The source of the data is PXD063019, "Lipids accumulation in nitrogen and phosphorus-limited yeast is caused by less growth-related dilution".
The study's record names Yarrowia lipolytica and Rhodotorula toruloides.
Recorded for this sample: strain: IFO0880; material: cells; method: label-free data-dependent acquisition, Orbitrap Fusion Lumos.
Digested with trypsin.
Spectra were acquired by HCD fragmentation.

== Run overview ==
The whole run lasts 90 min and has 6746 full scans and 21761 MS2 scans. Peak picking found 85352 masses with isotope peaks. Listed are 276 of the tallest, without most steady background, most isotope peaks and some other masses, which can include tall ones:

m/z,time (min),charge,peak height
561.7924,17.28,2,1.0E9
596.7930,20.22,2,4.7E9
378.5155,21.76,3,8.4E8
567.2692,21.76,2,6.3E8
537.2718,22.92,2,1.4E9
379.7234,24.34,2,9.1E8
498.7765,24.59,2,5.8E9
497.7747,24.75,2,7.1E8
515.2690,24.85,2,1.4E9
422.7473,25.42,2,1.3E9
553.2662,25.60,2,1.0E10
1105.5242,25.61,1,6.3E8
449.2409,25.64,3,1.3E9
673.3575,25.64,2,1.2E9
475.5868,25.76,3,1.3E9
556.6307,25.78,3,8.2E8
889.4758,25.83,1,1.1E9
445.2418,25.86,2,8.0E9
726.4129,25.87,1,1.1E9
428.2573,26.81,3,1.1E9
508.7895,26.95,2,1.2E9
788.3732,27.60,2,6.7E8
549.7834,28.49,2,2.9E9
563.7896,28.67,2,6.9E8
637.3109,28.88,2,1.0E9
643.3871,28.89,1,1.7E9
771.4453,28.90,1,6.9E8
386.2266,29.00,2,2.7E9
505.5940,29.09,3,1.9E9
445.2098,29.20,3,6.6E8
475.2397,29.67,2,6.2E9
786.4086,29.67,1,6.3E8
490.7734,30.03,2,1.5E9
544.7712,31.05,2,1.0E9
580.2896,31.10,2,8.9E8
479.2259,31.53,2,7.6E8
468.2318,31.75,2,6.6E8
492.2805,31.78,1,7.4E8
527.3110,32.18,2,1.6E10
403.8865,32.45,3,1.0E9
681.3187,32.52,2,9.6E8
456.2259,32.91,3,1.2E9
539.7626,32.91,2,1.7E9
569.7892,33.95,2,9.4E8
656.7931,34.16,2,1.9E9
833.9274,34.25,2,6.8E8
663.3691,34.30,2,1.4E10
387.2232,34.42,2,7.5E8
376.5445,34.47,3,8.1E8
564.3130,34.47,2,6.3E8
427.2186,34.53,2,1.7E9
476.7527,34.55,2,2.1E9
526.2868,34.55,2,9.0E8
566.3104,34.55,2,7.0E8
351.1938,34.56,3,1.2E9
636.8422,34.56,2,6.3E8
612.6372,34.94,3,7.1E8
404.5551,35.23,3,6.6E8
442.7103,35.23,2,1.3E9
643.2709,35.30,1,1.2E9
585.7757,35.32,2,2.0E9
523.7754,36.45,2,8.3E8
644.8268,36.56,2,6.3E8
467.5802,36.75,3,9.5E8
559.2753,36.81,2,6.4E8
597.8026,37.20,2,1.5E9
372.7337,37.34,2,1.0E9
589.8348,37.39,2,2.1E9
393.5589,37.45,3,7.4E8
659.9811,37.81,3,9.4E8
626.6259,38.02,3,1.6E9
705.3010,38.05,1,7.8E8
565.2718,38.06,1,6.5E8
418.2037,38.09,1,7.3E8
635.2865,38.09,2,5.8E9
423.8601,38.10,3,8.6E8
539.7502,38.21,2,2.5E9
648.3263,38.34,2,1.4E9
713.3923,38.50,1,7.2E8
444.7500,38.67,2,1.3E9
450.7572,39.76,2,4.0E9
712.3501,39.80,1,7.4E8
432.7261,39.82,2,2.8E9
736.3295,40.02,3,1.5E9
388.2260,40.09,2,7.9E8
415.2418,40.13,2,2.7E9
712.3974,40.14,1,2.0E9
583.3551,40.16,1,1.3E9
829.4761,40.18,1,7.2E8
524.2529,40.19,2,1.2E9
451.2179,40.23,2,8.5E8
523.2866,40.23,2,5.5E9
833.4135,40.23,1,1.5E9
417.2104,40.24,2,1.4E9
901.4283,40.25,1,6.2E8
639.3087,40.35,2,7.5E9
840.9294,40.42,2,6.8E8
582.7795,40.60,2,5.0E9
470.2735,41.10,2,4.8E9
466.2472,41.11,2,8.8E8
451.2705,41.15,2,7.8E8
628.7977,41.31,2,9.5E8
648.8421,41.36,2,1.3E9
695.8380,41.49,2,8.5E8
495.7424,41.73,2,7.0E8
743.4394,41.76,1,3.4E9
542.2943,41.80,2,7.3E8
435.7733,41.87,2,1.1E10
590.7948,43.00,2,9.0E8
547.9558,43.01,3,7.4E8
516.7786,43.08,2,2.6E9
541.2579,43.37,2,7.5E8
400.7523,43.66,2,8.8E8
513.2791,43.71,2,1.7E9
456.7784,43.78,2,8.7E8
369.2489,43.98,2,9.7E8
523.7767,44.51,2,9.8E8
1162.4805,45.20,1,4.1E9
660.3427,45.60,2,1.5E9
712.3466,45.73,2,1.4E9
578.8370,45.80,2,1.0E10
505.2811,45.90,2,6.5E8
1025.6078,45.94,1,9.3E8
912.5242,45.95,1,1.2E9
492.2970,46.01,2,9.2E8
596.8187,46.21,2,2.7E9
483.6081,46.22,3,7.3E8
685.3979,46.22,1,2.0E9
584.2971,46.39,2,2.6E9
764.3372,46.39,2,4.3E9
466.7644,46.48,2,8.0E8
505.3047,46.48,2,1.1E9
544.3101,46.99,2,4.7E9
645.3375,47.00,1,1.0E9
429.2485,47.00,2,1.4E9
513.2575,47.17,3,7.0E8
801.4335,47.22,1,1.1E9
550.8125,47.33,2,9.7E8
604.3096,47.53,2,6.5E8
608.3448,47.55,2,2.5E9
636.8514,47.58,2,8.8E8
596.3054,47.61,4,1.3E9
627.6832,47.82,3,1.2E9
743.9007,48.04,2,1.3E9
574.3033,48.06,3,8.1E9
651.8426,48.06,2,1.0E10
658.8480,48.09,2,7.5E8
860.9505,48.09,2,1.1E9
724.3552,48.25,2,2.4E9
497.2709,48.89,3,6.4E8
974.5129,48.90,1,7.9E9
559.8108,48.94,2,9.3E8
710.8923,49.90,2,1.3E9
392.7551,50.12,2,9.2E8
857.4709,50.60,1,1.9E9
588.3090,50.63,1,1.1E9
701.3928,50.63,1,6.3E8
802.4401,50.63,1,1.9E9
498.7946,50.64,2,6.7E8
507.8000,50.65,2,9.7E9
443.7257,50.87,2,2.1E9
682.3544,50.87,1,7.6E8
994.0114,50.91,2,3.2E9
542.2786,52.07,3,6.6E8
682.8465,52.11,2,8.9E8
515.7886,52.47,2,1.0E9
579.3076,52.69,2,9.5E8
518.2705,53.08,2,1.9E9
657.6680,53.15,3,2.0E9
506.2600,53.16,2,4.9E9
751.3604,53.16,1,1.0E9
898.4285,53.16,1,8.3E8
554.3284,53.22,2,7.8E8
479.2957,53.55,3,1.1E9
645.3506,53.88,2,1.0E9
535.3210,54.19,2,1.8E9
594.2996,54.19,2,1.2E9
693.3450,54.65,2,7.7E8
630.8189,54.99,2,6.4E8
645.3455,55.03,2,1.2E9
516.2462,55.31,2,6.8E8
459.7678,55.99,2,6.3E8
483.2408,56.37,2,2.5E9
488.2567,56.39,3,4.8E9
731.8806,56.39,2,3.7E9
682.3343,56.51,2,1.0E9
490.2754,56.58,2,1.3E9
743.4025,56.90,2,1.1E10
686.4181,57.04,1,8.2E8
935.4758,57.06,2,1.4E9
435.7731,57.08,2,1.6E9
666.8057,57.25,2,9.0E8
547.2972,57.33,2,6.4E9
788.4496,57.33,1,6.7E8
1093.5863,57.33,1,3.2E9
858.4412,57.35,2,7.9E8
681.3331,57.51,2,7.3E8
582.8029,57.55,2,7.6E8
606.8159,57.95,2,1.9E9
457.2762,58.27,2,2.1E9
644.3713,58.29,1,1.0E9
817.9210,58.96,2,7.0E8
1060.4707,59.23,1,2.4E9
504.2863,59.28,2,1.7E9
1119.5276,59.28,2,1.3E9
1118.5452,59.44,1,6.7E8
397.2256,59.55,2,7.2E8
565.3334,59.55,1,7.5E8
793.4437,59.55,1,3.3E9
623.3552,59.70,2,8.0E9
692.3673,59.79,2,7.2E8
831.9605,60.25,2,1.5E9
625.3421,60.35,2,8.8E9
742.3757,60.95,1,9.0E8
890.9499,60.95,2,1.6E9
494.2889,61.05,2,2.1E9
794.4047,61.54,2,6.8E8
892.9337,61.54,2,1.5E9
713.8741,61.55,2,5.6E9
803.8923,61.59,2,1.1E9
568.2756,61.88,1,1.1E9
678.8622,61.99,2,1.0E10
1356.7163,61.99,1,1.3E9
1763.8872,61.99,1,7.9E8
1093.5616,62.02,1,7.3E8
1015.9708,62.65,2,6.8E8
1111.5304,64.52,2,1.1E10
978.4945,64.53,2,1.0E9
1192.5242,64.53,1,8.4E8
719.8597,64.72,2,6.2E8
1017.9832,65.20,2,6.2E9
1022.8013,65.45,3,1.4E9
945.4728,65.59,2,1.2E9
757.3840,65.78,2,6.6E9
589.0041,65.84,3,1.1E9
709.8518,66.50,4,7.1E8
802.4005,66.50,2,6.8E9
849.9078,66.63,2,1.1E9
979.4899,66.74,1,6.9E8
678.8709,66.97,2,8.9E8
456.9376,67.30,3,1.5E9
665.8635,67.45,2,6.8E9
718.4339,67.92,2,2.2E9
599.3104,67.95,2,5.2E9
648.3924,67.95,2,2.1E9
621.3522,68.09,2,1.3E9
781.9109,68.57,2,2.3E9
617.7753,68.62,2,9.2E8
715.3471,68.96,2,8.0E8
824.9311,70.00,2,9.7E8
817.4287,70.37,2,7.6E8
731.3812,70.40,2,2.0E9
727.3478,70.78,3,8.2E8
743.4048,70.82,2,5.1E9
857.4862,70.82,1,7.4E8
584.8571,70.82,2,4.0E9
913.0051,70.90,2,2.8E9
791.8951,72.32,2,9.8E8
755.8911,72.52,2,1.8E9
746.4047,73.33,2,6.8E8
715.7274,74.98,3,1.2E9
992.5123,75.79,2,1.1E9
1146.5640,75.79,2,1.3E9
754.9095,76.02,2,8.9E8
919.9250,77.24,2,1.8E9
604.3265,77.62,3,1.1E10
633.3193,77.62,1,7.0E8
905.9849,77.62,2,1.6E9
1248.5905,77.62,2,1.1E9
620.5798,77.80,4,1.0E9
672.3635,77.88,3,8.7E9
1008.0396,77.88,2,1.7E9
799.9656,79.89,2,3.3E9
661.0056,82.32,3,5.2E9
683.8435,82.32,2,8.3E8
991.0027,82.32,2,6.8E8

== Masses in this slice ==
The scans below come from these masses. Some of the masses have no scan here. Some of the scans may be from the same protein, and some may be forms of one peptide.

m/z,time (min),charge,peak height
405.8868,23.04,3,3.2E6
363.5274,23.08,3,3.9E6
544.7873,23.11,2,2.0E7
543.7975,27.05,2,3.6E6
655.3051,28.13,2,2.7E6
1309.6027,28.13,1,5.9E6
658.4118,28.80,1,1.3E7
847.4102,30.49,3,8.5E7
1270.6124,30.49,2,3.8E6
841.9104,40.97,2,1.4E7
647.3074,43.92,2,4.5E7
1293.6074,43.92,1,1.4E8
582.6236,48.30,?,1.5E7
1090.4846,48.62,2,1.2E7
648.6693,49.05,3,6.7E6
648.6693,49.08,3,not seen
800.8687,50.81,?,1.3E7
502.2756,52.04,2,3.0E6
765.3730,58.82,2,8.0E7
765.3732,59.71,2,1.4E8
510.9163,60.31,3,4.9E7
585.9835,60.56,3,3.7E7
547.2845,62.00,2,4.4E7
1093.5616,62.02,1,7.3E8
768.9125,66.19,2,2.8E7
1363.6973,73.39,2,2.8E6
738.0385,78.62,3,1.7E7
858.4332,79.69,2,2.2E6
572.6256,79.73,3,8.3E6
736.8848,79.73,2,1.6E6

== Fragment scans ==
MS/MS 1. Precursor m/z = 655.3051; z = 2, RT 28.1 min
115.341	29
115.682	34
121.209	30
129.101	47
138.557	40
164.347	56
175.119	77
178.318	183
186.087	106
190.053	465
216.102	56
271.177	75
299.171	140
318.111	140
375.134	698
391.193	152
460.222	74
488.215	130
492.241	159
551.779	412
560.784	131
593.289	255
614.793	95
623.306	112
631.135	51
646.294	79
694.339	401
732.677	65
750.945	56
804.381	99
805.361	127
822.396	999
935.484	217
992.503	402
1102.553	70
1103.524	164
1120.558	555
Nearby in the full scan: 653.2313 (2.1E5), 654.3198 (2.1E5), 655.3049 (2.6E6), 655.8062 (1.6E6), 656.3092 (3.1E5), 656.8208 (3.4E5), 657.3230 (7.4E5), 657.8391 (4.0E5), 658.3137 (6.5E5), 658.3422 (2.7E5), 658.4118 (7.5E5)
Putative peptide: (ac)-M(ox)QGIQTTTSER
Confidence: almost certain, 99%
Not ruled out: nothing close
From: RuvB-like helicase 2 (Rt10032_c02g1035, A0A511K9I9)
Matched peaks:
175.119 → y1
391.193 → y3
492.241 → y4
593.289 → y5
694.339 → y6
822.396 → y7
935.484 → y8
992.503 → y9
1120.558 → y10
560.784 → y10^2+
190.053 → b1
318.111 → b2
375.134 → b3
488.215 → b4
804.381 → y7-H2O
805.361 → y7-NH3
1102.553 → y10-H2O
1103.524 → y10-NH3
551.779 → y10-H2O^2+
460.222 → a4
623.306 → p-CH4SO^2+
186.087 → int(QG)
299.171 → int(QGI)

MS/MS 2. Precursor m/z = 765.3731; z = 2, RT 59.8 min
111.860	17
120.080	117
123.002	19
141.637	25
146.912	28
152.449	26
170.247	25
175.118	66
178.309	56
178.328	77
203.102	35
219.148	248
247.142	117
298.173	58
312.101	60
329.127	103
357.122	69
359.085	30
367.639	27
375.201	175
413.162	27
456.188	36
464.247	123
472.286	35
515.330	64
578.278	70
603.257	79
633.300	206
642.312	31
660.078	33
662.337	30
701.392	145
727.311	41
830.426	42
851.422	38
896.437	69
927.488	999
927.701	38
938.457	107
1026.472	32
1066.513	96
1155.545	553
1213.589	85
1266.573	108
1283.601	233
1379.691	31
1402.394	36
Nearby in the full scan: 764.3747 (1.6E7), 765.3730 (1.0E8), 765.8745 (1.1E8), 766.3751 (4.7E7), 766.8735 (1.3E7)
Putative peptide: FVQC(nem)PEGELQVR
Confidence: almost certain, 99%
Not ruled out: nothing close
From: RuvB-like helicase 2 (Rt10032_c02g1035, A0A511K9I9)
Matched peaks:
175.118 → y1
515.330 → y4
701.392 → y6
830.426 → y7
927.488 → y8
464.247 → y8^2+
1155.545 → y9
578.278 → y9^2+
1283.601 → y10
247.142 → b2
375.201 → b3
603.257 → b4
1266.573 → y10-NH3
633.300 → y10-H2O^2+
219.148 → a2
329.127 → int(QC(nem)-CO)
357.122 → int(QC(nem))
413.162 → int(PEGE)
456.188 → int(VQC(nem))
120.080 → imm F

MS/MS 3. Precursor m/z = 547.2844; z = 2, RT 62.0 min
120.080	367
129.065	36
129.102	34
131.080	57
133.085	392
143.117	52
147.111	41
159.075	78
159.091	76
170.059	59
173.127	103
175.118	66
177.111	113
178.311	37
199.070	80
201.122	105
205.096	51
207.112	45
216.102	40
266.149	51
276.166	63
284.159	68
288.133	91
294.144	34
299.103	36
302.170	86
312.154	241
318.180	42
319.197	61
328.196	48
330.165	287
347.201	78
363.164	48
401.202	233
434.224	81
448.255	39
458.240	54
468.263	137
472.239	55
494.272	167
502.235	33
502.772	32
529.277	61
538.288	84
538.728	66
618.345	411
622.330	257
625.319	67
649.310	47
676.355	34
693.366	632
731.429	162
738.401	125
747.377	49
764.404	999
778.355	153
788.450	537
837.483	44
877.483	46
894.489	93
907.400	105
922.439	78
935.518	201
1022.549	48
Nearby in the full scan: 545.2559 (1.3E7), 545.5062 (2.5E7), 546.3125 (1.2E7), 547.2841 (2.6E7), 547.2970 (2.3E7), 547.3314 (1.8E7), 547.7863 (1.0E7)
Putative peptide: (ac)-SSIAAQFATR
Confidence: almost certain, 99%
Not ruled out: nothing close
From: Putative mitochondrion protein (AAT19DRAFT_15424, A0A2T0A778)
Matched peaks:
175.118 → y1
276.166 → y2
347.201 → y3
494.272 → y4
622.330 → y5
693.366 → y6
764.404 → y7
877.483 → y8
330.165 → b3
401.202 → b4
472.239 → b5
199.070 → b2-H2O
312.154 → b3-H2O
302.170 → a3
173.127 → int(SI-CO)
201.122 → int(SI)
120.080 → imm F
Likely interfering peptide: ASFGLALDTAK (2+, m/z 547.30): y1 147.111, b2 159.075, y3 319.197, b4 363.164, y4 434.224, y6 618.345, y7 731.429, y8 788.450, y9 935.518, y10 1022.549

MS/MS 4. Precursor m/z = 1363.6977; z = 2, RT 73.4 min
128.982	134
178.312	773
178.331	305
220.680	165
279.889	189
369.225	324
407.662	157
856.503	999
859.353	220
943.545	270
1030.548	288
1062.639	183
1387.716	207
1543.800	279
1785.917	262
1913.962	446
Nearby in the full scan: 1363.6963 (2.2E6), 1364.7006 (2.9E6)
Putative peptide: AMNGLGVAVGAGANGVDELSSPPPPVPPR
Confidence: highly likely, 90%
Not ruled out: nothing close
From: BY PROTMAP: gi|472588017|gb|EMS25513.1| PH domain containing protein [Rhodosporidium toruloides NP11] gi|647401479|emb|CDR47744.1| RHTO0S15e01442g1_1 [Rhodosporidium toruloides] (FGENESH: predicted gene_7.474, A0A0K3CH19)
Matched peaks:
369.225 → y3
856.503 → y8
943.545 → y9
1030.548 → y10
1387.716 → y13
1543.800 → y15
1785.917 → y18
1913.962 → y20

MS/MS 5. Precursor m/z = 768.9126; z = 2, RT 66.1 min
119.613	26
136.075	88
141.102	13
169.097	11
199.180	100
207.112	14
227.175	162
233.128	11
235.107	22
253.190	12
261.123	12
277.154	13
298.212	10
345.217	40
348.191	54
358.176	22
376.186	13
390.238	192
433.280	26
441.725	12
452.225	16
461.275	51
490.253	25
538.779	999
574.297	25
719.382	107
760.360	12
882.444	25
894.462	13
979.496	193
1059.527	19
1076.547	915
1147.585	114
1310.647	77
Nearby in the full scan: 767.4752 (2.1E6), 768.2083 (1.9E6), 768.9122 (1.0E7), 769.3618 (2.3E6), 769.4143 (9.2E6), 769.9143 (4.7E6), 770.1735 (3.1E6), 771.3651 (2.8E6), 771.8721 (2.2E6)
Putative peptide: LLYAPPYPAVGGYR
Confidence: almost certain, 99%
Not ruled out: nothing close
From: RHTO0S28e00496g1_1 (RHTO0S_28e00496g, A0A061BHU1)
Matched peaks:
452.225 → y4
719.382 → y7
882.444 → y8
441.725 → y8^2+
979.496 → y9
490.253 → y9^2+
1076.547 → y10
538.779 → y10^2+
1147.585 → y11
574.297 → y11^2+
1310.647 → y12
227.175 → b2
390.238 → b3
461.275 → b4
1059.527 → y10-NH3
199.180 → a2
433.280 → a4
141.102 → int(AP-CO)
169.097 → int(AP)
207.112 → int(YA-CO)
233.128 → int(PY-CO)
235.107 → int(YA)
261.123 → int(PY)
277.154 → int(LY)
348.191 → int(LYA)
358.176 → int(PPY)
136.075 → imm Y

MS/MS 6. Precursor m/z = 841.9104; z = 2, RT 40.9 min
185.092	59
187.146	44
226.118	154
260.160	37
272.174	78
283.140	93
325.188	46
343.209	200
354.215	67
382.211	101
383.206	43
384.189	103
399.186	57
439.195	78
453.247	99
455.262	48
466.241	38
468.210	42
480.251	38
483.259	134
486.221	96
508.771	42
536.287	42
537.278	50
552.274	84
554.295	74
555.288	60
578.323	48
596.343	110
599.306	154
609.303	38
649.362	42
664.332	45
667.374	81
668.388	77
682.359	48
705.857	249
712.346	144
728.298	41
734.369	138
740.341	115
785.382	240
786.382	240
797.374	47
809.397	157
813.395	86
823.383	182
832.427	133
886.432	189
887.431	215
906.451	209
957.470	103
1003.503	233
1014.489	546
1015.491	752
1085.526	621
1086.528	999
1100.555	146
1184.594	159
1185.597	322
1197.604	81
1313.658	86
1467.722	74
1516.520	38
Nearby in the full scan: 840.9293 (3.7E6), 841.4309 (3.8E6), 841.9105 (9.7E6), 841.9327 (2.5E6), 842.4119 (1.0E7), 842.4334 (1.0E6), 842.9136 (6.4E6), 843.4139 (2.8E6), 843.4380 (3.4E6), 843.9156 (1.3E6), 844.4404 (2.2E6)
Putative peptide: PSVDSPPPPPPPHAQY
Confidence: almost certain, 99%
Not ruled out: nothing close
From: FGENESH: predicted gene_16.144 protein (FGENESH: predicted gene_16.144, A0A0K3CRC9)
Matched peaks:
712.346 → y6
809.397 → y7
906.451 → y8
1003.503 → y9
1100.555 → y10
1197.604 → y11
599.306 → y11^2+
185.092 → b2
399.186 → b4
486.221 → b5
468.210 → b5-H2O

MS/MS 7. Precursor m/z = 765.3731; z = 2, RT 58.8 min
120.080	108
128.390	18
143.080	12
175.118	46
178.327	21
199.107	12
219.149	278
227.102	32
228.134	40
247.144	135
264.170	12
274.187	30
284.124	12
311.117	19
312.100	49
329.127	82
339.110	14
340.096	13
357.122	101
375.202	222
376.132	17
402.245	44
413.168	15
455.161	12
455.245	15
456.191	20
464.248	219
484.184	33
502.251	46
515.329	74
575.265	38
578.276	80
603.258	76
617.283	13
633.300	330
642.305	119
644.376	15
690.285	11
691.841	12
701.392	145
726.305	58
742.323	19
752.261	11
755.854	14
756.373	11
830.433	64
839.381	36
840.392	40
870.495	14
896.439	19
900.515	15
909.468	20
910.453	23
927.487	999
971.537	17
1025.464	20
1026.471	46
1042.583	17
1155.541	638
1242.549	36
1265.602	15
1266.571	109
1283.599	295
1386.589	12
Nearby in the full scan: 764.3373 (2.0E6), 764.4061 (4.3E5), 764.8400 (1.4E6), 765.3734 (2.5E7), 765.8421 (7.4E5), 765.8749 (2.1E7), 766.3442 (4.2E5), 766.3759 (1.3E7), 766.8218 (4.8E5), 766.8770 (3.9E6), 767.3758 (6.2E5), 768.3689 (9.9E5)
The same precursor as scan 2. The peaks in common include that scan's y4, y6, y7, y8, y8^2+, y9, y9^2+ and y10.
Putative peptide: FVQC(nem)PEGELQVR
Confidence: almost certain, 99%
Not ruled out: nothing close
From: RuvB-like helicase 2 (Rt10032_c02g1035, A0A511K9I9)
Matched peaks:
175.118 → y1
274.187 → y2
402.245 → y3
515.329 → y4
644.376 → y5
701.392 → y6
830.433 → y7
927.487 → y8
464.248 → y8^2+
1155.541 → y9
578.276 → y9^2+
1283.599 → y10
642.305 → y10^2+
691.841 → y11^2+
247.144 → b2
375.202 → b3
603.258 → b4
909.468 → y8-H2O
910.453 → y8-NH3
455.245 → y8-H2O^2+
1265.602 → y10-H2O
1266.571 → y10-NH3
633.300 → y10-H2O^2+
219.149 → a2
575.265 → a4
756.373 → p-H2O^2+
199.107 → int(PE-CO)
227.102 → int(PE)
228.134 → int(VQ)
284.124 → int(PEG)
329.127 → int(QC(nem)-CO)
357.122 → int(QC(nem))
413.168 → int(PEGE)
455.161 → int(C(nem)PE)
456.191 → int(VQC(nem))
120.080 → imm F

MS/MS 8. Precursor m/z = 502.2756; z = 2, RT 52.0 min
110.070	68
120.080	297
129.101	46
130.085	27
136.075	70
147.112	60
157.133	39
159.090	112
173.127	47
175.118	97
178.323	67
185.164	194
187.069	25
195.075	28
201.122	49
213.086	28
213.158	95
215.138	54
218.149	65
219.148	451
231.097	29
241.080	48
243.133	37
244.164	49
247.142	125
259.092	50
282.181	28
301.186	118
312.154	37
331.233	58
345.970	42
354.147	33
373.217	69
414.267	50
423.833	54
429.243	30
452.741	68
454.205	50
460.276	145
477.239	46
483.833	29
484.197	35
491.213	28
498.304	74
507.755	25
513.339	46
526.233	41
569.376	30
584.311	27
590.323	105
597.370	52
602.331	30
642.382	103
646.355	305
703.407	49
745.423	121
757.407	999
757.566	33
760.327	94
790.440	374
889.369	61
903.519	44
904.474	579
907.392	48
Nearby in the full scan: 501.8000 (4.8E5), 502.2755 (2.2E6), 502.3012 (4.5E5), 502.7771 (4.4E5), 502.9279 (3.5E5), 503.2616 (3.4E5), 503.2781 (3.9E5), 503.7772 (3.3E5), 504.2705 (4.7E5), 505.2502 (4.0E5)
Putative peptide: VFN(deam)EVLGPK
Confidence: almost certain, 99%
Not ruled out: nothing close
From: FGENESH: predicted gene_16.144 protein (FGENESH: predicted gene_16.144, A0A0K3CRC9)
Matched peaks:
147.112 → y1
244.164 → y2
301.186 → y3
414.267 → y4
513.339 → y5
642.382 → y6
757.407 → y7
904.474 → y8
452.741 → y8^2+
247.142 → b2
491.213 → b4
129.101 → y1-H2O
130.085 → y1-NH3
219.148 → a2
185.164 → int(VL-CO)
213.158 → int(VL)
120.080 → imm F

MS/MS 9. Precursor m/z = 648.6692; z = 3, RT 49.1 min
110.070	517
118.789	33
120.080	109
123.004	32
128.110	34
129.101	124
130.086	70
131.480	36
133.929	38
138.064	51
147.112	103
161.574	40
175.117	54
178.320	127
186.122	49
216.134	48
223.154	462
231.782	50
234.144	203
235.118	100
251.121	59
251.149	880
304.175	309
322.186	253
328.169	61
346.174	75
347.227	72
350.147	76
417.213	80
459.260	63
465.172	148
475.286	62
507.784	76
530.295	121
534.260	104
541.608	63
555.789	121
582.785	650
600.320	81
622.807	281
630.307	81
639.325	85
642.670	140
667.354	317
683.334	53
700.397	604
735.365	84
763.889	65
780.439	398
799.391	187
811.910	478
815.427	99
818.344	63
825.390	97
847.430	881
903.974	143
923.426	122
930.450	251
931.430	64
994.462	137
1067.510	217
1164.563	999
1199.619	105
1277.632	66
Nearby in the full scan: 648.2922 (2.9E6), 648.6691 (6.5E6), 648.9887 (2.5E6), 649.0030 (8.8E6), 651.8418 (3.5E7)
Putative peptide: HLAPTFLPHDDPQQLSK
Confidence: almost certain, 99%
Not ruled out: nothing close
From: FGENESH: predicted gene_1.535 protein (FGENESH: predicted gene_1.535, A0A0K3C4U7)
Matched peaks:
147.112 → y1
234.144 → y2
347.227 → y3
475.286 → y4
700.397 → y6
815.427 → y7
930.450 → y8
1067.510 → y9
534.260 → y9^2+
1164.563 → y10
582.785 → y10^2+
1277.632 → y11
639.325 → y11^2+
811.910 → y14^2+
541.608 → y14^3+
847.430 → y15^2+
903.974 → y16^2+
251.149 → b2
322.186 → b3
667.354 → b6
780.439 → b7
507.784 → b9^2+
622.807 → b11^2+
735.365 → b13^2+
799.391 → b14^2+
129.101 → y1-H2O
130.086 → y1-NH3
216.134 → y2-H2O
304.175 → b3-H2O
223.154 → a2
642.670 → p-H2O^3+
235.118 → int(PH)
346.174 → int(PTF)
350.147 → int(PHD)
417.213 → int(APTF)
459.260 → int(PTFL)
465.172 → int(PHDD)
110.070 → imm H
120.080 → imm F

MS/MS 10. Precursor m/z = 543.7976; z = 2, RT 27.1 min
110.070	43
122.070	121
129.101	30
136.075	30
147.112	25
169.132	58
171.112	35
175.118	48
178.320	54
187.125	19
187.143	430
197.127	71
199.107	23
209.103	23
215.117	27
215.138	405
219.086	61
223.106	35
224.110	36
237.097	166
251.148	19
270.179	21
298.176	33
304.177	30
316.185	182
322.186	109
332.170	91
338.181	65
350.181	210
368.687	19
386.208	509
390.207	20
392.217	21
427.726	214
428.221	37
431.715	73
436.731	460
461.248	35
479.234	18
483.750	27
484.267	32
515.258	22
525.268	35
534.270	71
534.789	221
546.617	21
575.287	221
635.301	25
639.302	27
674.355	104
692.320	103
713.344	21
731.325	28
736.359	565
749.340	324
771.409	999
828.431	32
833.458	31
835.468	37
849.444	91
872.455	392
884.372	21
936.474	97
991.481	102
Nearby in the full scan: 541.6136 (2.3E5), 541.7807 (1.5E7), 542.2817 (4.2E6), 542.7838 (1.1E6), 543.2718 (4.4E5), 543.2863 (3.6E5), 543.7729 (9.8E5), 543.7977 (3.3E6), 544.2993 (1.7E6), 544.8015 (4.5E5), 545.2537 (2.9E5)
Putative peptide: TLTPVNASQR
Confidence: almost certain, 99%
Not ruled out: nothing close
From: FGENESH: predicted gene_1.535 protein (FGENESH: predicted gene_1.535, A0A0K3C4U7)
Matched peaks:
175.118 → y1
390.207 → y3
461.248 → y4
575.287 → y5
674.355 → y6
771.409 → y7
386.208 → y7^2+
872.455 → y8
436.731 → y8^2+
215.138 → b2
316.185 → b3
427.726 → y8-H2O^2+
428.221 → y8-NH3^2+
484.267 → y9-H2O^2+
197.127 → b2-H2O
298.176 → b3-H2O
187.143 → a2
534.789 → p-H2O^2+
171.112 → int(TP-CO)
199.107 → int(TP)

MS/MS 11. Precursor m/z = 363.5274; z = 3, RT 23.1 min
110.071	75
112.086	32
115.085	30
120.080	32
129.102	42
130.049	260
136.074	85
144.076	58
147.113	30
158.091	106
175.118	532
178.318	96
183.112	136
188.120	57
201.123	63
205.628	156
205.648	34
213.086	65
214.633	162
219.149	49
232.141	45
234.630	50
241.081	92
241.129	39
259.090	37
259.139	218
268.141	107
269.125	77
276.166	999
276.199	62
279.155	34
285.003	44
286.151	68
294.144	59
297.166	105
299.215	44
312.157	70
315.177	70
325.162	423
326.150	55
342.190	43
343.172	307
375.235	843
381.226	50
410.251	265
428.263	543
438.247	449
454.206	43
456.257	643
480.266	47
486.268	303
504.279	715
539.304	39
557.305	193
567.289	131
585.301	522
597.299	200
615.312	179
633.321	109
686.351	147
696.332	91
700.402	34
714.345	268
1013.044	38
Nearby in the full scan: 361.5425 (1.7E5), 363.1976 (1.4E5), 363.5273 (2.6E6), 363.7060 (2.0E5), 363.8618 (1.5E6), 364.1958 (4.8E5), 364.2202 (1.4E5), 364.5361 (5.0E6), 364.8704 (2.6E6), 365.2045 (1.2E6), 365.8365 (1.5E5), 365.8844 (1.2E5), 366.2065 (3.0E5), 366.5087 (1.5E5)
Putative peptide: ERGLEEVTR
Confidence: almost certain, 99%
Not ruled out: nothing close
From: BY PROTMAP: gi|342320997|gb|EGU12935.1| Rnp24p [Rhodotorula glutinis ATCC 204091] (FGENESH: predicted gene_5.437, A0A0K3CIH6)
Matched peaks:
175.118 → y1
276.166 → y2
375.235 → y3
188.120 → y3^2+
504.279 → y4
633.321 → y5
480.266 → y8^2+
286.151 → b2
343.172 → b3
456.257 → b4
585.301 → b5
714.345 → b6
158.091 → y1-NH3
259.139 → y2-NH3
486.268 → y4-H2O
615.312 → y5-H2O
268.141 → b2-H2O
269.125 → b2-NH3
325.162 → b3-H2O
326.150 → b3-NH3
438.247 → b4-H2O
567.289 → b5-H2O
696.332 → b6-H2O
315.177 → a3
428.263 → a4
557.305 → a5
686.351 → a6
183.112 → int(VT-H2O)
201.123 → int(VT)
241.081 → int(EE-H2O)
259.090 → int(EE)
112.086 → imm R-NH3

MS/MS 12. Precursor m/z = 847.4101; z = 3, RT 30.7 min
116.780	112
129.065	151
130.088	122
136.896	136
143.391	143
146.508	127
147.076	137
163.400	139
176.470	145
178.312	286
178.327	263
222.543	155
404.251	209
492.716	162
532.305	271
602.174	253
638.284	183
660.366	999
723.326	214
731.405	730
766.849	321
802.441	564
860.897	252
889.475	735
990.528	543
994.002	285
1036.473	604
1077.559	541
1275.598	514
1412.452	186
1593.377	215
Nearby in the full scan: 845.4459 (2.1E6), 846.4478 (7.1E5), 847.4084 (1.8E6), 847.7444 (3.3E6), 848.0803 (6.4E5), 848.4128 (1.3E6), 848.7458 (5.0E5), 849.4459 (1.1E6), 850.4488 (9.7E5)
Putative peptide: SSTDYTGRPAPAASTSTSAAGAGAGTVK
Confidence: highly likely, 90%
Not ruled out: nothing close
From: BY PROTMAP: gi|342320997|gb|EGU12935.1| Rnp24p [Rhodotorula glutinis ATCC 204091] (FGENESH: predicted gene_5.437, A0A0K3CIH6)
Matched peaks:
404.251 → y4
532.305 → y6
660.366 → y8
731.405 → y9
802.441 → y10
889.475 → y11
990.528 → y12
1077.559 → y13
994.002 → y23^2+
1036.473 → b10
1275.598 → b13
130.088 → y1-NH3
723.326 → b15-H2O^2+
766.849 → b16-H2O^2+
860.897 → b18-H2O^2+
147.076 → a2
129.065 → int(AG)

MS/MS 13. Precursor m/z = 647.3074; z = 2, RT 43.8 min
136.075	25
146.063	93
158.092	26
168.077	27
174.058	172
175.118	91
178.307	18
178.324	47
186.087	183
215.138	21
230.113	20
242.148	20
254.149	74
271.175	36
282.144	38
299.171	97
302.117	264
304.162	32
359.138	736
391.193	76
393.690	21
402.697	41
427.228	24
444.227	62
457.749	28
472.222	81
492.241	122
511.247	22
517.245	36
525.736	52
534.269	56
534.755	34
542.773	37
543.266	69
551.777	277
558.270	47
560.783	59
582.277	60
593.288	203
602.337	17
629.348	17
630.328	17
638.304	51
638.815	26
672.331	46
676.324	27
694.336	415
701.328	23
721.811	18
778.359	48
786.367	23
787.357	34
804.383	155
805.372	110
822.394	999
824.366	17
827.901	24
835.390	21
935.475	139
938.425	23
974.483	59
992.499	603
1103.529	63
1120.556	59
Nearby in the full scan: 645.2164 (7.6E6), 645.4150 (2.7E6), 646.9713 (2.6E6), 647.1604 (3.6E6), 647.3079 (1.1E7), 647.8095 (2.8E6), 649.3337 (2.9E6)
Compared with scan 1, the neutral mass is about 16.00 Da lighter. Recurring here: scan 1's y4, y5, y6, y7, y8, y9, y10 and y10^2+. Moved by the same mass: scan 1's b1 to 174.058, b2 to 302.117, b3 to 359.138, b4 to 472.222.
Putative peptide: (ac)-MQGIQTTTSER
Confidence: almost certain, 99%
Not ruled out: nothing close
From: RuvB-like helicase 2 (Rt10032_c02g1035, A0A511K9I9)
Matched peaks:
175.118 → y1
304.162 → y2
391.193 → y3
492.241 → y4
593.288 → y5
694.336 → y6
822.394 → y7
935.475 → y8
992.499 → y9
1120.556 → y10
560.783 → y10^2+
174.058 → b1
302.117 → b2
359.138 → b3
472.222 → b4
701.328 → b6
158.092 → y1-NH3
676.324 → y6-H2O
804.383 → y7-H2O
805.372 → y7-NH3
402.697 → y7-H2O^2+
974.483 → y9-H2O
1103.529 → y10-NH3
551.777 → y10-H2O^2+
146.063 → a1
444.227 → a4
638.304 → p-H2O^2+
186.087 → int(QG)
230.113 → int(QT)
242.148 → int(IQ)
299.171 → int(QGI)
427.228 → int(QGIQ)

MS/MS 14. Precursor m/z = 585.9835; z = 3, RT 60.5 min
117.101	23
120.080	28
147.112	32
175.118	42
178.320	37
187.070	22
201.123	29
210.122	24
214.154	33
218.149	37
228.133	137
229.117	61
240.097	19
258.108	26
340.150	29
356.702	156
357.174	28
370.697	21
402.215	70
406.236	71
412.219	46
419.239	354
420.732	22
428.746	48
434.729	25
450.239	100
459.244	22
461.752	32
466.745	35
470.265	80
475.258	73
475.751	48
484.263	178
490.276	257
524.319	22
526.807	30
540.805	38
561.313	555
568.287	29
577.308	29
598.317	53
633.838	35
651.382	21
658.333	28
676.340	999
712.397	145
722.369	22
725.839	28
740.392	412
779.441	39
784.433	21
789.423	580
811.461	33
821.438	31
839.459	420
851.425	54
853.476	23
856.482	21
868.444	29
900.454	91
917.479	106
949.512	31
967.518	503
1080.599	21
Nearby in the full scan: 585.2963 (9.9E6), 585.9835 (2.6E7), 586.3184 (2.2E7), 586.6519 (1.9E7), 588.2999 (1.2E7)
Putative peptide: no reliable match

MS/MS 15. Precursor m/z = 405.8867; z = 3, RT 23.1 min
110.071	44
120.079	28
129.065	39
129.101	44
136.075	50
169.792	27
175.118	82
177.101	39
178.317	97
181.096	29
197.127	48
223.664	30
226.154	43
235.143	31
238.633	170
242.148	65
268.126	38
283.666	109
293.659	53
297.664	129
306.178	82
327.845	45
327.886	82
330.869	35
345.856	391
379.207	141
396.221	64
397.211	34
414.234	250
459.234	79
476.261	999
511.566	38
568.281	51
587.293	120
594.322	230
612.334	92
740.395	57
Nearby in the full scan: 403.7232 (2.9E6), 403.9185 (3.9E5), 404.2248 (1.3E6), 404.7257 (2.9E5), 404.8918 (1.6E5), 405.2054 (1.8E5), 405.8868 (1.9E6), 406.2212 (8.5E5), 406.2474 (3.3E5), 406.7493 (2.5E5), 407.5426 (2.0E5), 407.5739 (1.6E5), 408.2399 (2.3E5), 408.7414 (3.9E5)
Putative peptide: KPSTPTQPGFR
Confidence: almost certain, 99%
Not ruled out: nothing close
From: non-specific serine/threonine protein kinase (AAT19DRAFT_14437, A0A2T0ABR5)
Matched peaks:
175.118 → y1
379.207 → y3
476.261 → y4
238.633 → y4^2+
226.154 → b2
414.234 → b4
612.334 → b6
740.395 → b7
459.234 → y4-NH3
587.293 → y5-NH3
396.221 → b4-H2O
397.211 → b4-NH3
594.322 → b6-H2O
297.664 → b6-H2O^2+
120.079 → imm F

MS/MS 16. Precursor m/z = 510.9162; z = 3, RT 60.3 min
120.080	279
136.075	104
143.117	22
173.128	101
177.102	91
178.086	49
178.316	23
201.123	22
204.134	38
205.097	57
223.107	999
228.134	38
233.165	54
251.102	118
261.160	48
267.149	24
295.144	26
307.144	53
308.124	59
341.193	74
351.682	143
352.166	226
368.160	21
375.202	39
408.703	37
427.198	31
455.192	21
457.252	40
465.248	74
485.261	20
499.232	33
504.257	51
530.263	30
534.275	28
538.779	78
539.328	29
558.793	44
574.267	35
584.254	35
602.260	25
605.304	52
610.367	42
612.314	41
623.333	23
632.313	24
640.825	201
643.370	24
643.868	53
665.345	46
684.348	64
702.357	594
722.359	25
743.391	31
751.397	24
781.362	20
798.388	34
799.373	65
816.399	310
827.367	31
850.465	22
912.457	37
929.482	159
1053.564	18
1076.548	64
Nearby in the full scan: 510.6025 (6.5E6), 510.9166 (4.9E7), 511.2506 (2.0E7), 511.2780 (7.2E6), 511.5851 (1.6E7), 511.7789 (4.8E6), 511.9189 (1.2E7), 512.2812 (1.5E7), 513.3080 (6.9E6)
Putative peptide: SYGFFLNPTYHGK
Confidence: almost certain, 99%
Not ruled out: nothing close
From: FGENESH: predicted gene_16.144 protein (FGENESH: predicted gene_16.144, A0A0K3CRC9)
Matched peaks:
204.134 → y2
341.193 → y3
504.257 → y4
605.304 → y5
702.357 → y6
351.682 → y6^2+
816.399 → y7
408.703 → y7^2+
929.482 → y8
465.248 → y8^2+
1076.548 → y9
538.779 → y9^2+
612.314 → y10^2+
640.825 → y11^2+
722.359 → y12^2+
251.102 → b2
308.124 → b3
455.192 → b4
602.260 → b5
684.348 → y6-H2O
798.388 → y7-H2O
799.373 → y7-NH3
912.457 → y8-NH3
530.263 → y9-NH3^2+
632.313 → y11-NH3^2+
584.254 → b5-H2O
223.107 → a2
427.198 → a4
574.267 → a5
177.102 → int(GF-CO)
205.097 → int(GF)
228.134 → int(LN)
233.165 → int(FL-CO)
261.160 → int(FL)
267.149 → int(FF-CO)
295.144 → int(FF)
352.166 → int(GFF)
368.160 → int(YGF)
375.202 → int(FLN)
499.232 → int(PTYH)
120.080 → imm F
136.075 → imm Y

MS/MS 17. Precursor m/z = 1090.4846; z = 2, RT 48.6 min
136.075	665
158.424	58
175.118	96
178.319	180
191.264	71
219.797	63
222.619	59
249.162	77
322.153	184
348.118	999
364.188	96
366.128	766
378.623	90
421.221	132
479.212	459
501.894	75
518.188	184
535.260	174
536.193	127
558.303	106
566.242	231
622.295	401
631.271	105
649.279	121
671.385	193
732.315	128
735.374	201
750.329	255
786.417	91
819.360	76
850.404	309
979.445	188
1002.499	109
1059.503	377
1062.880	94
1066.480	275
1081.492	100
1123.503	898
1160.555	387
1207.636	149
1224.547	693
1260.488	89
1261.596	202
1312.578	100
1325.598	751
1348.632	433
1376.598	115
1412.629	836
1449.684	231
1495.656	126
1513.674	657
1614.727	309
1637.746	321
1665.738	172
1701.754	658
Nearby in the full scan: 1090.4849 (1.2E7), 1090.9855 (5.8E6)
Putative peptide: DSYISTTSTTGSEDLSNVM(ox)R
Confidence: almost certain, 99%
Not ruled out: nothing close
From: BY PROTMAP: gi|472588017|gb|EMS25513.1| PH domain containing protein [Rhodosporidium toruloides NP11] gi|647401479|emb|CDR47744.1| RHTO0S15e01442g1_1 [Rhodosporidium toruloides] (FGENESH: predicted gene_7.474, A0A0K3CH19)
Matched peaks:
175.118 → y1
322.153 → y2
421.221 → y3
535.260 → y4
622.295 → y5
735.374 → y6
850.404 → y7
979.445 → y8
1066.480 → y9
1123.503 → y10
1224.547 → y11
1325.598 → y12
1412.629 → y13
1513.674 → y14
1614.727 → y15
1701.754 → y16
366.128 → b3
479.212 → b4
566.242 → b5
671.385 → y6-CH4SO
1059.503 → y10-CH4SO
1160.555 → y11-CH4SO
1261.596 → y12-CH4SO
1348.632 → y13-CH4SO
1449.684 → y14-CH4SO
1495.656 → y14-H2O
1637.746 → y16-CH4SO
348.118 → b3-H2O
649.279 → b6-H2O
750.329 → b7-H2O
364.188 → int(SYI)
136.075 → imm Y

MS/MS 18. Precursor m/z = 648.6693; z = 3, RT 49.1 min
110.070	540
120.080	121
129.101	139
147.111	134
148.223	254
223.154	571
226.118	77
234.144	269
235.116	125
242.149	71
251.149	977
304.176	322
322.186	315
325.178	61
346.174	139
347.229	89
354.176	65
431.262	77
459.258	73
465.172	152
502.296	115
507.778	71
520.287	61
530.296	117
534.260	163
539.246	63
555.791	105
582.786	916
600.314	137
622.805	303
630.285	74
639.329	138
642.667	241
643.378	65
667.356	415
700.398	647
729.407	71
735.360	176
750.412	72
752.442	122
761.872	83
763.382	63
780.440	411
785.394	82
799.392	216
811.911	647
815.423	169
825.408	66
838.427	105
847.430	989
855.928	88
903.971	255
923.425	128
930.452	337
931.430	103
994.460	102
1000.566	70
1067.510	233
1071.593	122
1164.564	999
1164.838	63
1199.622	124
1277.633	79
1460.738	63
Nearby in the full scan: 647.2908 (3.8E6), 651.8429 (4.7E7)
Same precursor as scan 9 and at about the same time. Shared peaks include scan 9's y9^2+, y10, y10^2+, y11, y11^2+, y14^2+, y15^2+ and y16^2+.
Putative peptide: HLAPTFLPHDDPQQLSK
Confidence: almost certain, 99%
Not ruled out: nothing close
From: FGENESH: predicted gene_1.535 protein (FGENESH: predicted gene_1.535, A0A0K3C4U7)
Matched peaks:
147.111 → y1
234.144 → y2
347.229 → y3
700.398 → y6
815.423 → y7
930.452 → y8
1067.510 → y9
534.260 → y9^2+
1164.564 → y10
582.786 → y10^2+
1277.633 → y11
639.329 → y11^2+
763.382 → y13^2+
811.911 → y14^2+
847.430 → y15^2+
903.971 → y16^2+
251.149 → b2
322.186 → b3
520.287 → b5
667.356 → b6
780.440 → b7
507.778 → b9^2+
622.805 → b11^2+
735.360 → b13^2+
799.392 → b14^2+
855.928 → b15^2+
129.101 → y1-H2O
838.427 → y15-H2O^2+
304.176 → b3-H2O
325.178 → b6-H2O^2+
223.154 → a2
752.442 → a7
642.667 → p-H2O^3+
226.118 → int(PQ)
235.116 → int(PH)
242.149 → int(QL)
346.174 → int(PTF)
354.176 → int(PQQ)
459.258 → int(PTFL)
465.172 → int(PHDD)
110.070 → imm H
120.080 → imm F

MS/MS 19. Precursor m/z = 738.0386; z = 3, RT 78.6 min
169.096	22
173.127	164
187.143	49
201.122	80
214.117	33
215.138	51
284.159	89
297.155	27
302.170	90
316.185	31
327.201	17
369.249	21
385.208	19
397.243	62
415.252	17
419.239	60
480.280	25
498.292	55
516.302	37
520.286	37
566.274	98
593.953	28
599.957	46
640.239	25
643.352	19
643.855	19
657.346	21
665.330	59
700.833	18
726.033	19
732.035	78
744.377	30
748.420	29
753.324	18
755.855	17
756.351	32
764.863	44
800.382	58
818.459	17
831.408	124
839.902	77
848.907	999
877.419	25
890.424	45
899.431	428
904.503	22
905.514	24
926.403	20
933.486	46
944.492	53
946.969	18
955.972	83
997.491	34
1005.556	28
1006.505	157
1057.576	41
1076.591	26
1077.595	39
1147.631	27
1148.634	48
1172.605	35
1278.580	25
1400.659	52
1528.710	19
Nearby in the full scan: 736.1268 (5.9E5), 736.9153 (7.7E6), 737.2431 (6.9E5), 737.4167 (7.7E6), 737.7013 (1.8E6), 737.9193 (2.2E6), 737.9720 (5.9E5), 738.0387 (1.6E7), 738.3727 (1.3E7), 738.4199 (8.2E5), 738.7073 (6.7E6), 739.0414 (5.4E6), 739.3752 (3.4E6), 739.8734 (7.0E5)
Putative peptide: SLTLTPAQC(nem)DLISSHTPFR
Confidence: almost certain, 99%
Not ruled out: nothing close
From: FGENESH: predicted gene_16.144 protein (FGENESH: predicted gene_16.144, A0A0K3CRC9)
Matched peaks:
419.239 → y3
520.286 → y4
657.346 → y5
744.377 → y6
831.408 → y7
944.492 → y8
1057.576 → y9
1172.605 → y10
1400.659 → y11
700.833 → y11^2+
1528.710 → y12
764.863 → y12^2+
800.382 → y13^2+
848.907 → y14^2+
899.431 → y15^2+
955.972 → y16^2+
1006.505 → y17^2+
201.122 → b2
302.170 → b3
415.252 → b4
516.302 → b5
755.855 → y12-H2O^2+
756.351 → y12-NH3^2+
839.902 → y14-H2O^2+
890.424 → y15-H2O^2+
946.969 → y16-H2O^2+
997.491 → y17-H2O^2+
284.159 → b3-H2O
397.243 → b4-H2O
498.292 → b5-H2O
173.127 → a2
732.035 → p-H2O^3+
169.096 → int(PA)
187.143 → int(LT-CO)
215.138 → int(LT)
297.155 → int(PAQ)
316.185 → int(TLT)
640.239 → int(PAQC(nem)D)
753.324 → int(PAQC(nem)DL)

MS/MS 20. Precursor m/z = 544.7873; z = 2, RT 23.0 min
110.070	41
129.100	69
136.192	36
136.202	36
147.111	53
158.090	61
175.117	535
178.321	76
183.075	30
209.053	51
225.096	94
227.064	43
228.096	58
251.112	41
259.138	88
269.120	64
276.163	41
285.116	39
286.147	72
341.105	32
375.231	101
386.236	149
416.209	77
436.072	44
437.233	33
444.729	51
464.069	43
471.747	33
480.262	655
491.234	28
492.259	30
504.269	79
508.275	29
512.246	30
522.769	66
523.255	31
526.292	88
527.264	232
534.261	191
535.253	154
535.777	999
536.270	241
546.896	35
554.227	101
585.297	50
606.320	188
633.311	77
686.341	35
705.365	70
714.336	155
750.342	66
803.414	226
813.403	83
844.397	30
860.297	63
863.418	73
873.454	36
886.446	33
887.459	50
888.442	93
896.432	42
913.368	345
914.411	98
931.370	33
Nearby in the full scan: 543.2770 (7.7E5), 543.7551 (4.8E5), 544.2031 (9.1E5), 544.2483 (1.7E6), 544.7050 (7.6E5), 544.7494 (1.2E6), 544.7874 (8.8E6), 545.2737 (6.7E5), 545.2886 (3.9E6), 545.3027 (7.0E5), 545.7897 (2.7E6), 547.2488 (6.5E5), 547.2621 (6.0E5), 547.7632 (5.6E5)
Same neutral mass as scan 11, at another charge and at about the same time. Shared peaks include scan 11's b5, b6, y1, y2, y3, y4, y5 and y8^2+.
Putative peptide: ERGLEEVTR
Confidence: almost certain, 99%
Not ruled out: nothing close
From: BY PROTMAP: gi|342320997|gb|EGU12935.1| Rnp24p [Rhodotorula glutinis ATCC 204091] (FGENESH: predicted gene_5.437, A0A0K3CIH6)
Matched peaks:
175.117 → y1
276.163 → y2
375.231 → y3
504.269 → y4
633.311 → y5
803.414 → y7
480.262 → y8^2+
286.147 → b2
585.297 → b5
714.336 → b6
813.403 → b7
158.090 → y1-NH3
259.138 → y2-NH3
471.747 → y8-NH3^2+
269.120 → b2-NH3
896.432 → b8-H2O
686.341 → a6
535.777 → p-H2O^2+
536.270 → p-NH3^2+

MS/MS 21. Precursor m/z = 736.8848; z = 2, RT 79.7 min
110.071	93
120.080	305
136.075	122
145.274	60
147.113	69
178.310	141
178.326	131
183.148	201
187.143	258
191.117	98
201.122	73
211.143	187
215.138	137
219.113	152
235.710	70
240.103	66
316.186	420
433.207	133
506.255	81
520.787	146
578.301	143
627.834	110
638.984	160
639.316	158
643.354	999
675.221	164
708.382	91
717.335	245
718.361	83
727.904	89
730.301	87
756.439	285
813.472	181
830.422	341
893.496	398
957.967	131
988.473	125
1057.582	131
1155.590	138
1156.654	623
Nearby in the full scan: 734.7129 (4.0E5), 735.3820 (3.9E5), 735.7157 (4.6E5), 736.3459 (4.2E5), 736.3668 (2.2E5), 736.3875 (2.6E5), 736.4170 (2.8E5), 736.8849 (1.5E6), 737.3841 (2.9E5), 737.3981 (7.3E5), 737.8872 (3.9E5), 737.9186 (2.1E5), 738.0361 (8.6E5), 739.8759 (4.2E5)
Putative peptide: AFVDFHLPAQATR
Confidence: almost certain, 99%
Not ruled out: nothing close
From: BY PROTMAP: gi|342320997|gb|EGU12935.1| Rnp24p [Rhodotorula glutinis ATCC 204091] (FGENESH: predicted gene_5.437, A0A0K3CIH6)
Matched peaks:
643.354 → y6
756.439 → y7
893.496 → y8
520.787 → y9^2+
1155.590 → y10
578.301 → y10^2+
627.834 → y11^2+
219.113 → b2
433.207 → b4
717.335 → b6
830.422 → b7
191.117 → a2
183.148 → int(LP-CO)
211.143 → int(LP)
110.071 → imm H
120.080 → imm F

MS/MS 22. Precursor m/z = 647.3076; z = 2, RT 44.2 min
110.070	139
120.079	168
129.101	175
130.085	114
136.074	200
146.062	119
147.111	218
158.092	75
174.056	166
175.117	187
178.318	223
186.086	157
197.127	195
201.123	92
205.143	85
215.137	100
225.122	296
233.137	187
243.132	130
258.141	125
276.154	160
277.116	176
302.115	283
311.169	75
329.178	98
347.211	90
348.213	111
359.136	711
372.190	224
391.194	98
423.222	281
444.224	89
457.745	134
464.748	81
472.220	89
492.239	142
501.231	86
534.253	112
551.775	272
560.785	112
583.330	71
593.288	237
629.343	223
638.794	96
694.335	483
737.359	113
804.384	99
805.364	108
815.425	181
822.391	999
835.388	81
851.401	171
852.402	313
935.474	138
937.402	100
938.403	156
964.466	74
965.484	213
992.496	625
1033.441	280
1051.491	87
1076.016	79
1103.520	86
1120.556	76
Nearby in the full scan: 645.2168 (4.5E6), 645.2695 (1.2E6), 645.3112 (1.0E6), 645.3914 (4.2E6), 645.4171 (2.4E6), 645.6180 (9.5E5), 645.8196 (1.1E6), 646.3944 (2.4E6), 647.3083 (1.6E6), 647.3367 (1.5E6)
Same precursor as scan 13 and at about the same time. The peaks in common include that scan's y4, y5, y6, y7, y8, y9, y10 and y10^2+.
Putative peptide: (ac)-MQGIQTTTSER
Confidence: almost certain, 99%
Not ruled out: nothing close
From: RuvB-like helicase 2 (Rt10032_c02g1035, A0A511K9I9)
Matched peaks:
175.117 → y1
391.194 → y3
492.239 → y4
593.288 → y5
694.335 → y6
822.391 → y7
935.474 → y8
992.496 → y9
1120.556 → y10
560.785 → y10^2+
174.056 → b1
302.115 → b2
359.136 → b3
472.220 → b4
158.092 → y1-NH3
804.384 → y7-H2O
805.364 → y7-NH3
1103.520 → y10-NH3
551.775 → y10-H2O^2+
146.062 → a1
444.224 → a4
638.794 → p-NH3^2+
186.086 → int(QG)

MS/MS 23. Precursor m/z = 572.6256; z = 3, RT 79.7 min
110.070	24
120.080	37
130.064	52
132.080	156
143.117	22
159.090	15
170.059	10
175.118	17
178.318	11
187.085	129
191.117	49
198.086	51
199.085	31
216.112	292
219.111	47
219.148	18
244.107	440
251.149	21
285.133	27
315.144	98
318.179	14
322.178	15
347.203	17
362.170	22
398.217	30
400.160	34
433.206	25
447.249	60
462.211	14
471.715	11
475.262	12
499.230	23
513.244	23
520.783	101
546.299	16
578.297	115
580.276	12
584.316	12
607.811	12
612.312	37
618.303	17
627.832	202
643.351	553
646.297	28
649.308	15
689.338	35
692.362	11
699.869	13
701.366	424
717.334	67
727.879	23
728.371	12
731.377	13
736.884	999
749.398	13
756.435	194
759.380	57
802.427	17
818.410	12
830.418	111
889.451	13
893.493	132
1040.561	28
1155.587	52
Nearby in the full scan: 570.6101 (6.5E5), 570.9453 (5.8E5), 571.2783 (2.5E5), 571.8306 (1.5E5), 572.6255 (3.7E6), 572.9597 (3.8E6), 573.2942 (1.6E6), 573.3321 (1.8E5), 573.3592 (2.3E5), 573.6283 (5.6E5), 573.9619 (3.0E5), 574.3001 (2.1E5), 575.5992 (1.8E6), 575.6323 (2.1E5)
Compared with scan 21, the neutral mass is about 243.10 Da heavier. The two peak together, so the shorter may have broken off the longer in the ion source. Recurring here: scan 21's y6, y7, y8, y9^2+, y10, y10^2+ and y11^2+. Shifted by that mass: scan 21's b2 to 462.211 (b4 here).
Putative peptide: GWAFVDFHLPAQATR
Confidence: almost certain, 99%
Not ruled out: nothing close
From: BY PROTMAP: gi|342320997|gb|EGU12935.1| Rnp24p [Rhodotorula glutinis ATCC 204091] (FGENESH: predicted gene_5.437, A0A0K3CIH6)
Matched peaks:
175.118 → y1
347.203 → y3
475.262 → y4
546.299 → y5
643.351 → y6
322.178 → y6^2+
756.435 → y7
893.493 → y8
447.249 → y8^2+
1040.561 → y9
520.783 → y9^2+
1155.587 → y10
578.297 → y10^2+
627.832 → y11^2+
701.366 → y12^2+
736.884 → y13^2+
244.107 → b2
315.144 → b3
462.211 → b4
692.362 → y12-H2O^2+
727.879 → y13-H2O^2+
728.371 → y13-NH3^2+
471.715 → b8-H2O^2+
216.112 → a2
191.117 → int(AF-CO)
219.111 → int(AF)
251.149 → int(HL)
285.133 → int(FH)
318.179 → int(AFV)
362.170 → int(FVD)
398.217 → int(FHL)
400.160 → int(DFH)
433.206 → int(AFVD)
499.230 → int(VDFH)
513.244 → int(DFHL)
110.070 → imm H
120.080 → imm F
159.090 → imm W

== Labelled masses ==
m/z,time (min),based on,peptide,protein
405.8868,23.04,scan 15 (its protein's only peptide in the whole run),KPSTPTQPGFR,non-specific serine/threonine protein kinase (A0A2T0ABR5) (rests on one peptide)
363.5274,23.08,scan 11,ERGLEEVTR,BY PROTMAP: gi|342320997|gb|EGU12935.1| Rnp24p [Rhodotorula glutinis ATCC 204091] (A0A0K3CIH6)
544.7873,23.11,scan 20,ERGLEEVTR,BY PROTMAP: gi|342320997|gb|EGU12935.1| Rnp24p [Rhodotorula glutinis ATCC 204091] (A0A0K3CIH6)
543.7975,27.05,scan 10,TLTPVNASQR,FGENESH: predicted gene_1.535 protein (A0A0K3C4U7)
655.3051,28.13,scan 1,(ac)-M(ox)QGIQTTTSER,RuvB-like helicase 2 (A0A511K9I9)
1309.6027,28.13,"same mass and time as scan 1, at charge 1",(ac)-M(ox)QGIQTTTSER,RuvB-like helicase 2 (A0A511K9I9)
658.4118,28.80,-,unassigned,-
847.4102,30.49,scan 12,SSTDYTGRPAPAASTSTSAAGAGAGTVK,BY PROTMAP: gi|342320997|gb|EGU12935.1| Rnp24p [Rhodotorula glutinis ATCC 204091] (A0A0K3CIH6)
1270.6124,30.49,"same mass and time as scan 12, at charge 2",SSTDYTGRPAPAASTSTSAAGAGAGTVK,BY PROTMAP: gi|342320997|gb|EGU12935.1| Rnp24p [Rhodotorula glutinis ATCC 204091] (A0A0K3CIH6)
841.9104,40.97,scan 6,PSVDSPPPPPPPHAQY,FGENESH: predicted gene_16.144 protein (A0A0K3CRC9)
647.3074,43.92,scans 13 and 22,(ac)-MQGIQTTTSER,RuvB-like helicase 2 (A0A511K9I9)
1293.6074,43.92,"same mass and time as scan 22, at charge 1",(ac)-MQGIQTTTSER,RuvB-like helicase 2 (A0A511K9I9)
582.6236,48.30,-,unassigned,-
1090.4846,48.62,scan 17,DSYISTTSTTGSEDLSNVM(ox)R,BY PROTMAP: gi|472588017|gb|EMS25513.1| PH domain containing protein [Rhodosporidium toruloides NP11] gi|647401479|emb|CDR47744.1| RHTO0S15e01442g1_1 [Rhodosporidium toruloides] (A0A0K3CH19)
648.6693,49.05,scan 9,HLAPTFLPHDDPQQLSK,FGENESH: predicted gene_1.535 protein (A0A0K3C4U7)
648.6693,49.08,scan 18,HLAPTFLPHDDPQQLSK,FGENESH: predicted gene_1.535 protein (A0A0K3C4U7)
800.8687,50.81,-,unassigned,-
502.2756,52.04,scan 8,VFN(deam)EVLGPK,FGENESH: predicted gene_16.144 protein (A0A0K3CRC9)
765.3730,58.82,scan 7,FVQC(nem)PEGELQVR,RuvB-like helicase 2 (A0A511K9I9)
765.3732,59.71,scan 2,FVQC(nem)PEGELQVR,RuvB-like helicase 2 (A0A511K9I9)
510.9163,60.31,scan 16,SYGFFLNPTYHGK,FGENESH: predicted gene_16.144 protein (A0A0K3CRC9)
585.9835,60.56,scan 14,unassigned,-
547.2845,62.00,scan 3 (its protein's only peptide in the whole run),(ac)-SSIAAQFATR,Putative mitochondrion protein (A0A2T0A778) (rests on one peptide)
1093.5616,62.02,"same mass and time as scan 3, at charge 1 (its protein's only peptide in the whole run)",(ac)-SSIAAQFATR,Putative mitochondrion protein (A0A2T0A778) (rests on one peptide)
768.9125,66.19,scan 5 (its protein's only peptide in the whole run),LLYAPPYPAVGGYR,RHTO0S28e00496g1_1 (A0A061BHU1) (rests on one peptide)
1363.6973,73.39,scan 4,AMNGLGVAVGAGANGVDELSSPPPPVPPR,BY PROTMAP: gi|472588017|gb|EMS25513.1| PH domain containing protein [Rhodosporidium toruloides NP11] gi|647401479|emb|CDR47744.1| RHTO0S15e01442g1_1 [Rhodosporidium toruloides] (A0A0K3CH19)
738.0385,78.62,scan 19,SLTLTPAQC(nem)DLISSHTPFR,FGENESH: predicted gene_16.144 protein (A0A0K3CRC9)
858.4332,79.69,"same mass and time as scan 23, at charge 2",GWAFVDFHLPAQATR,BY PROTMAP: gi|342320997|gb|EGU12935.1| Rnp24p [Rhodotorula glutinis ATCC 204091] (A0A0K3CIH6)
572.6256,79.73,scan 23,GWAFVDFHLPAQATR,BY PROTMAP: gi|342320997|gb|EGU12935.1| Rnp24p [Rhodotorula glutinis ATCC 204091] (A0A0K3CIH6)
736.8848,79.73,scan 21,AFVDFHLPAQATR,BY PROTMAP: gi|342320997|gb|EGU12935.1| Rnp24p [Rhodotorula glutinis ATCC 204091] (A0A0K3CIH6)

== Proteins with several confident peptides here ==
- Scans 1, 2, 7, 13 and 22: 2 peptides of RuvB-like helicase 2 (Rt10032_c02g1035, A0A511K9I9). These scans cover residues 1-11 and 221-232 of its 1149 residues.
- Scans 4 and 17: 2 peptides of BY PROTMAP: gi|472588017|gb|EMS25513.1| PH domain containing protein [Rhodosporidium toruloides NP11] gi|647401479|emb|CDR47744.1| RHTO0S15e01442g1_1 [Rhodosporidium toruloides] (FGENESH: predicted gene_7.474, A0A0K3CH19). These scans cover residues 589-608 and 622-650 of its 855 residues.
- Scans 6, 8, 16 and 19: 4 peptides of FGENESH: predicted gene_16.144 protein (FGENESH: predicted gene_16.144, A0A0K3CRC9). These scans cover residues 2-17, 19-37, 122-130 and 201-213 of its 253 residues.
- Scans 9, 10 and 18: 2 peptides of FGENESH: predicted gene_1.535 protein (FGENESH: predicted gene_1.535, A0A0K3C4U7). These scans cover residues 47-63 and 68-77 of its 261 residues.
- Scans 11, 12, 20, 21 and 23: 4 peptides of BY PROTMAP: gi|342320997|gb|EGU12935.1| Rnp24p [Rhodotorula glutinis ATCC 204091] (FGENESH: predicted gene_5.437, A0A0K3CIH6). These scans cover residues 173-181, 228-255 and 413-427 of its 581 residues.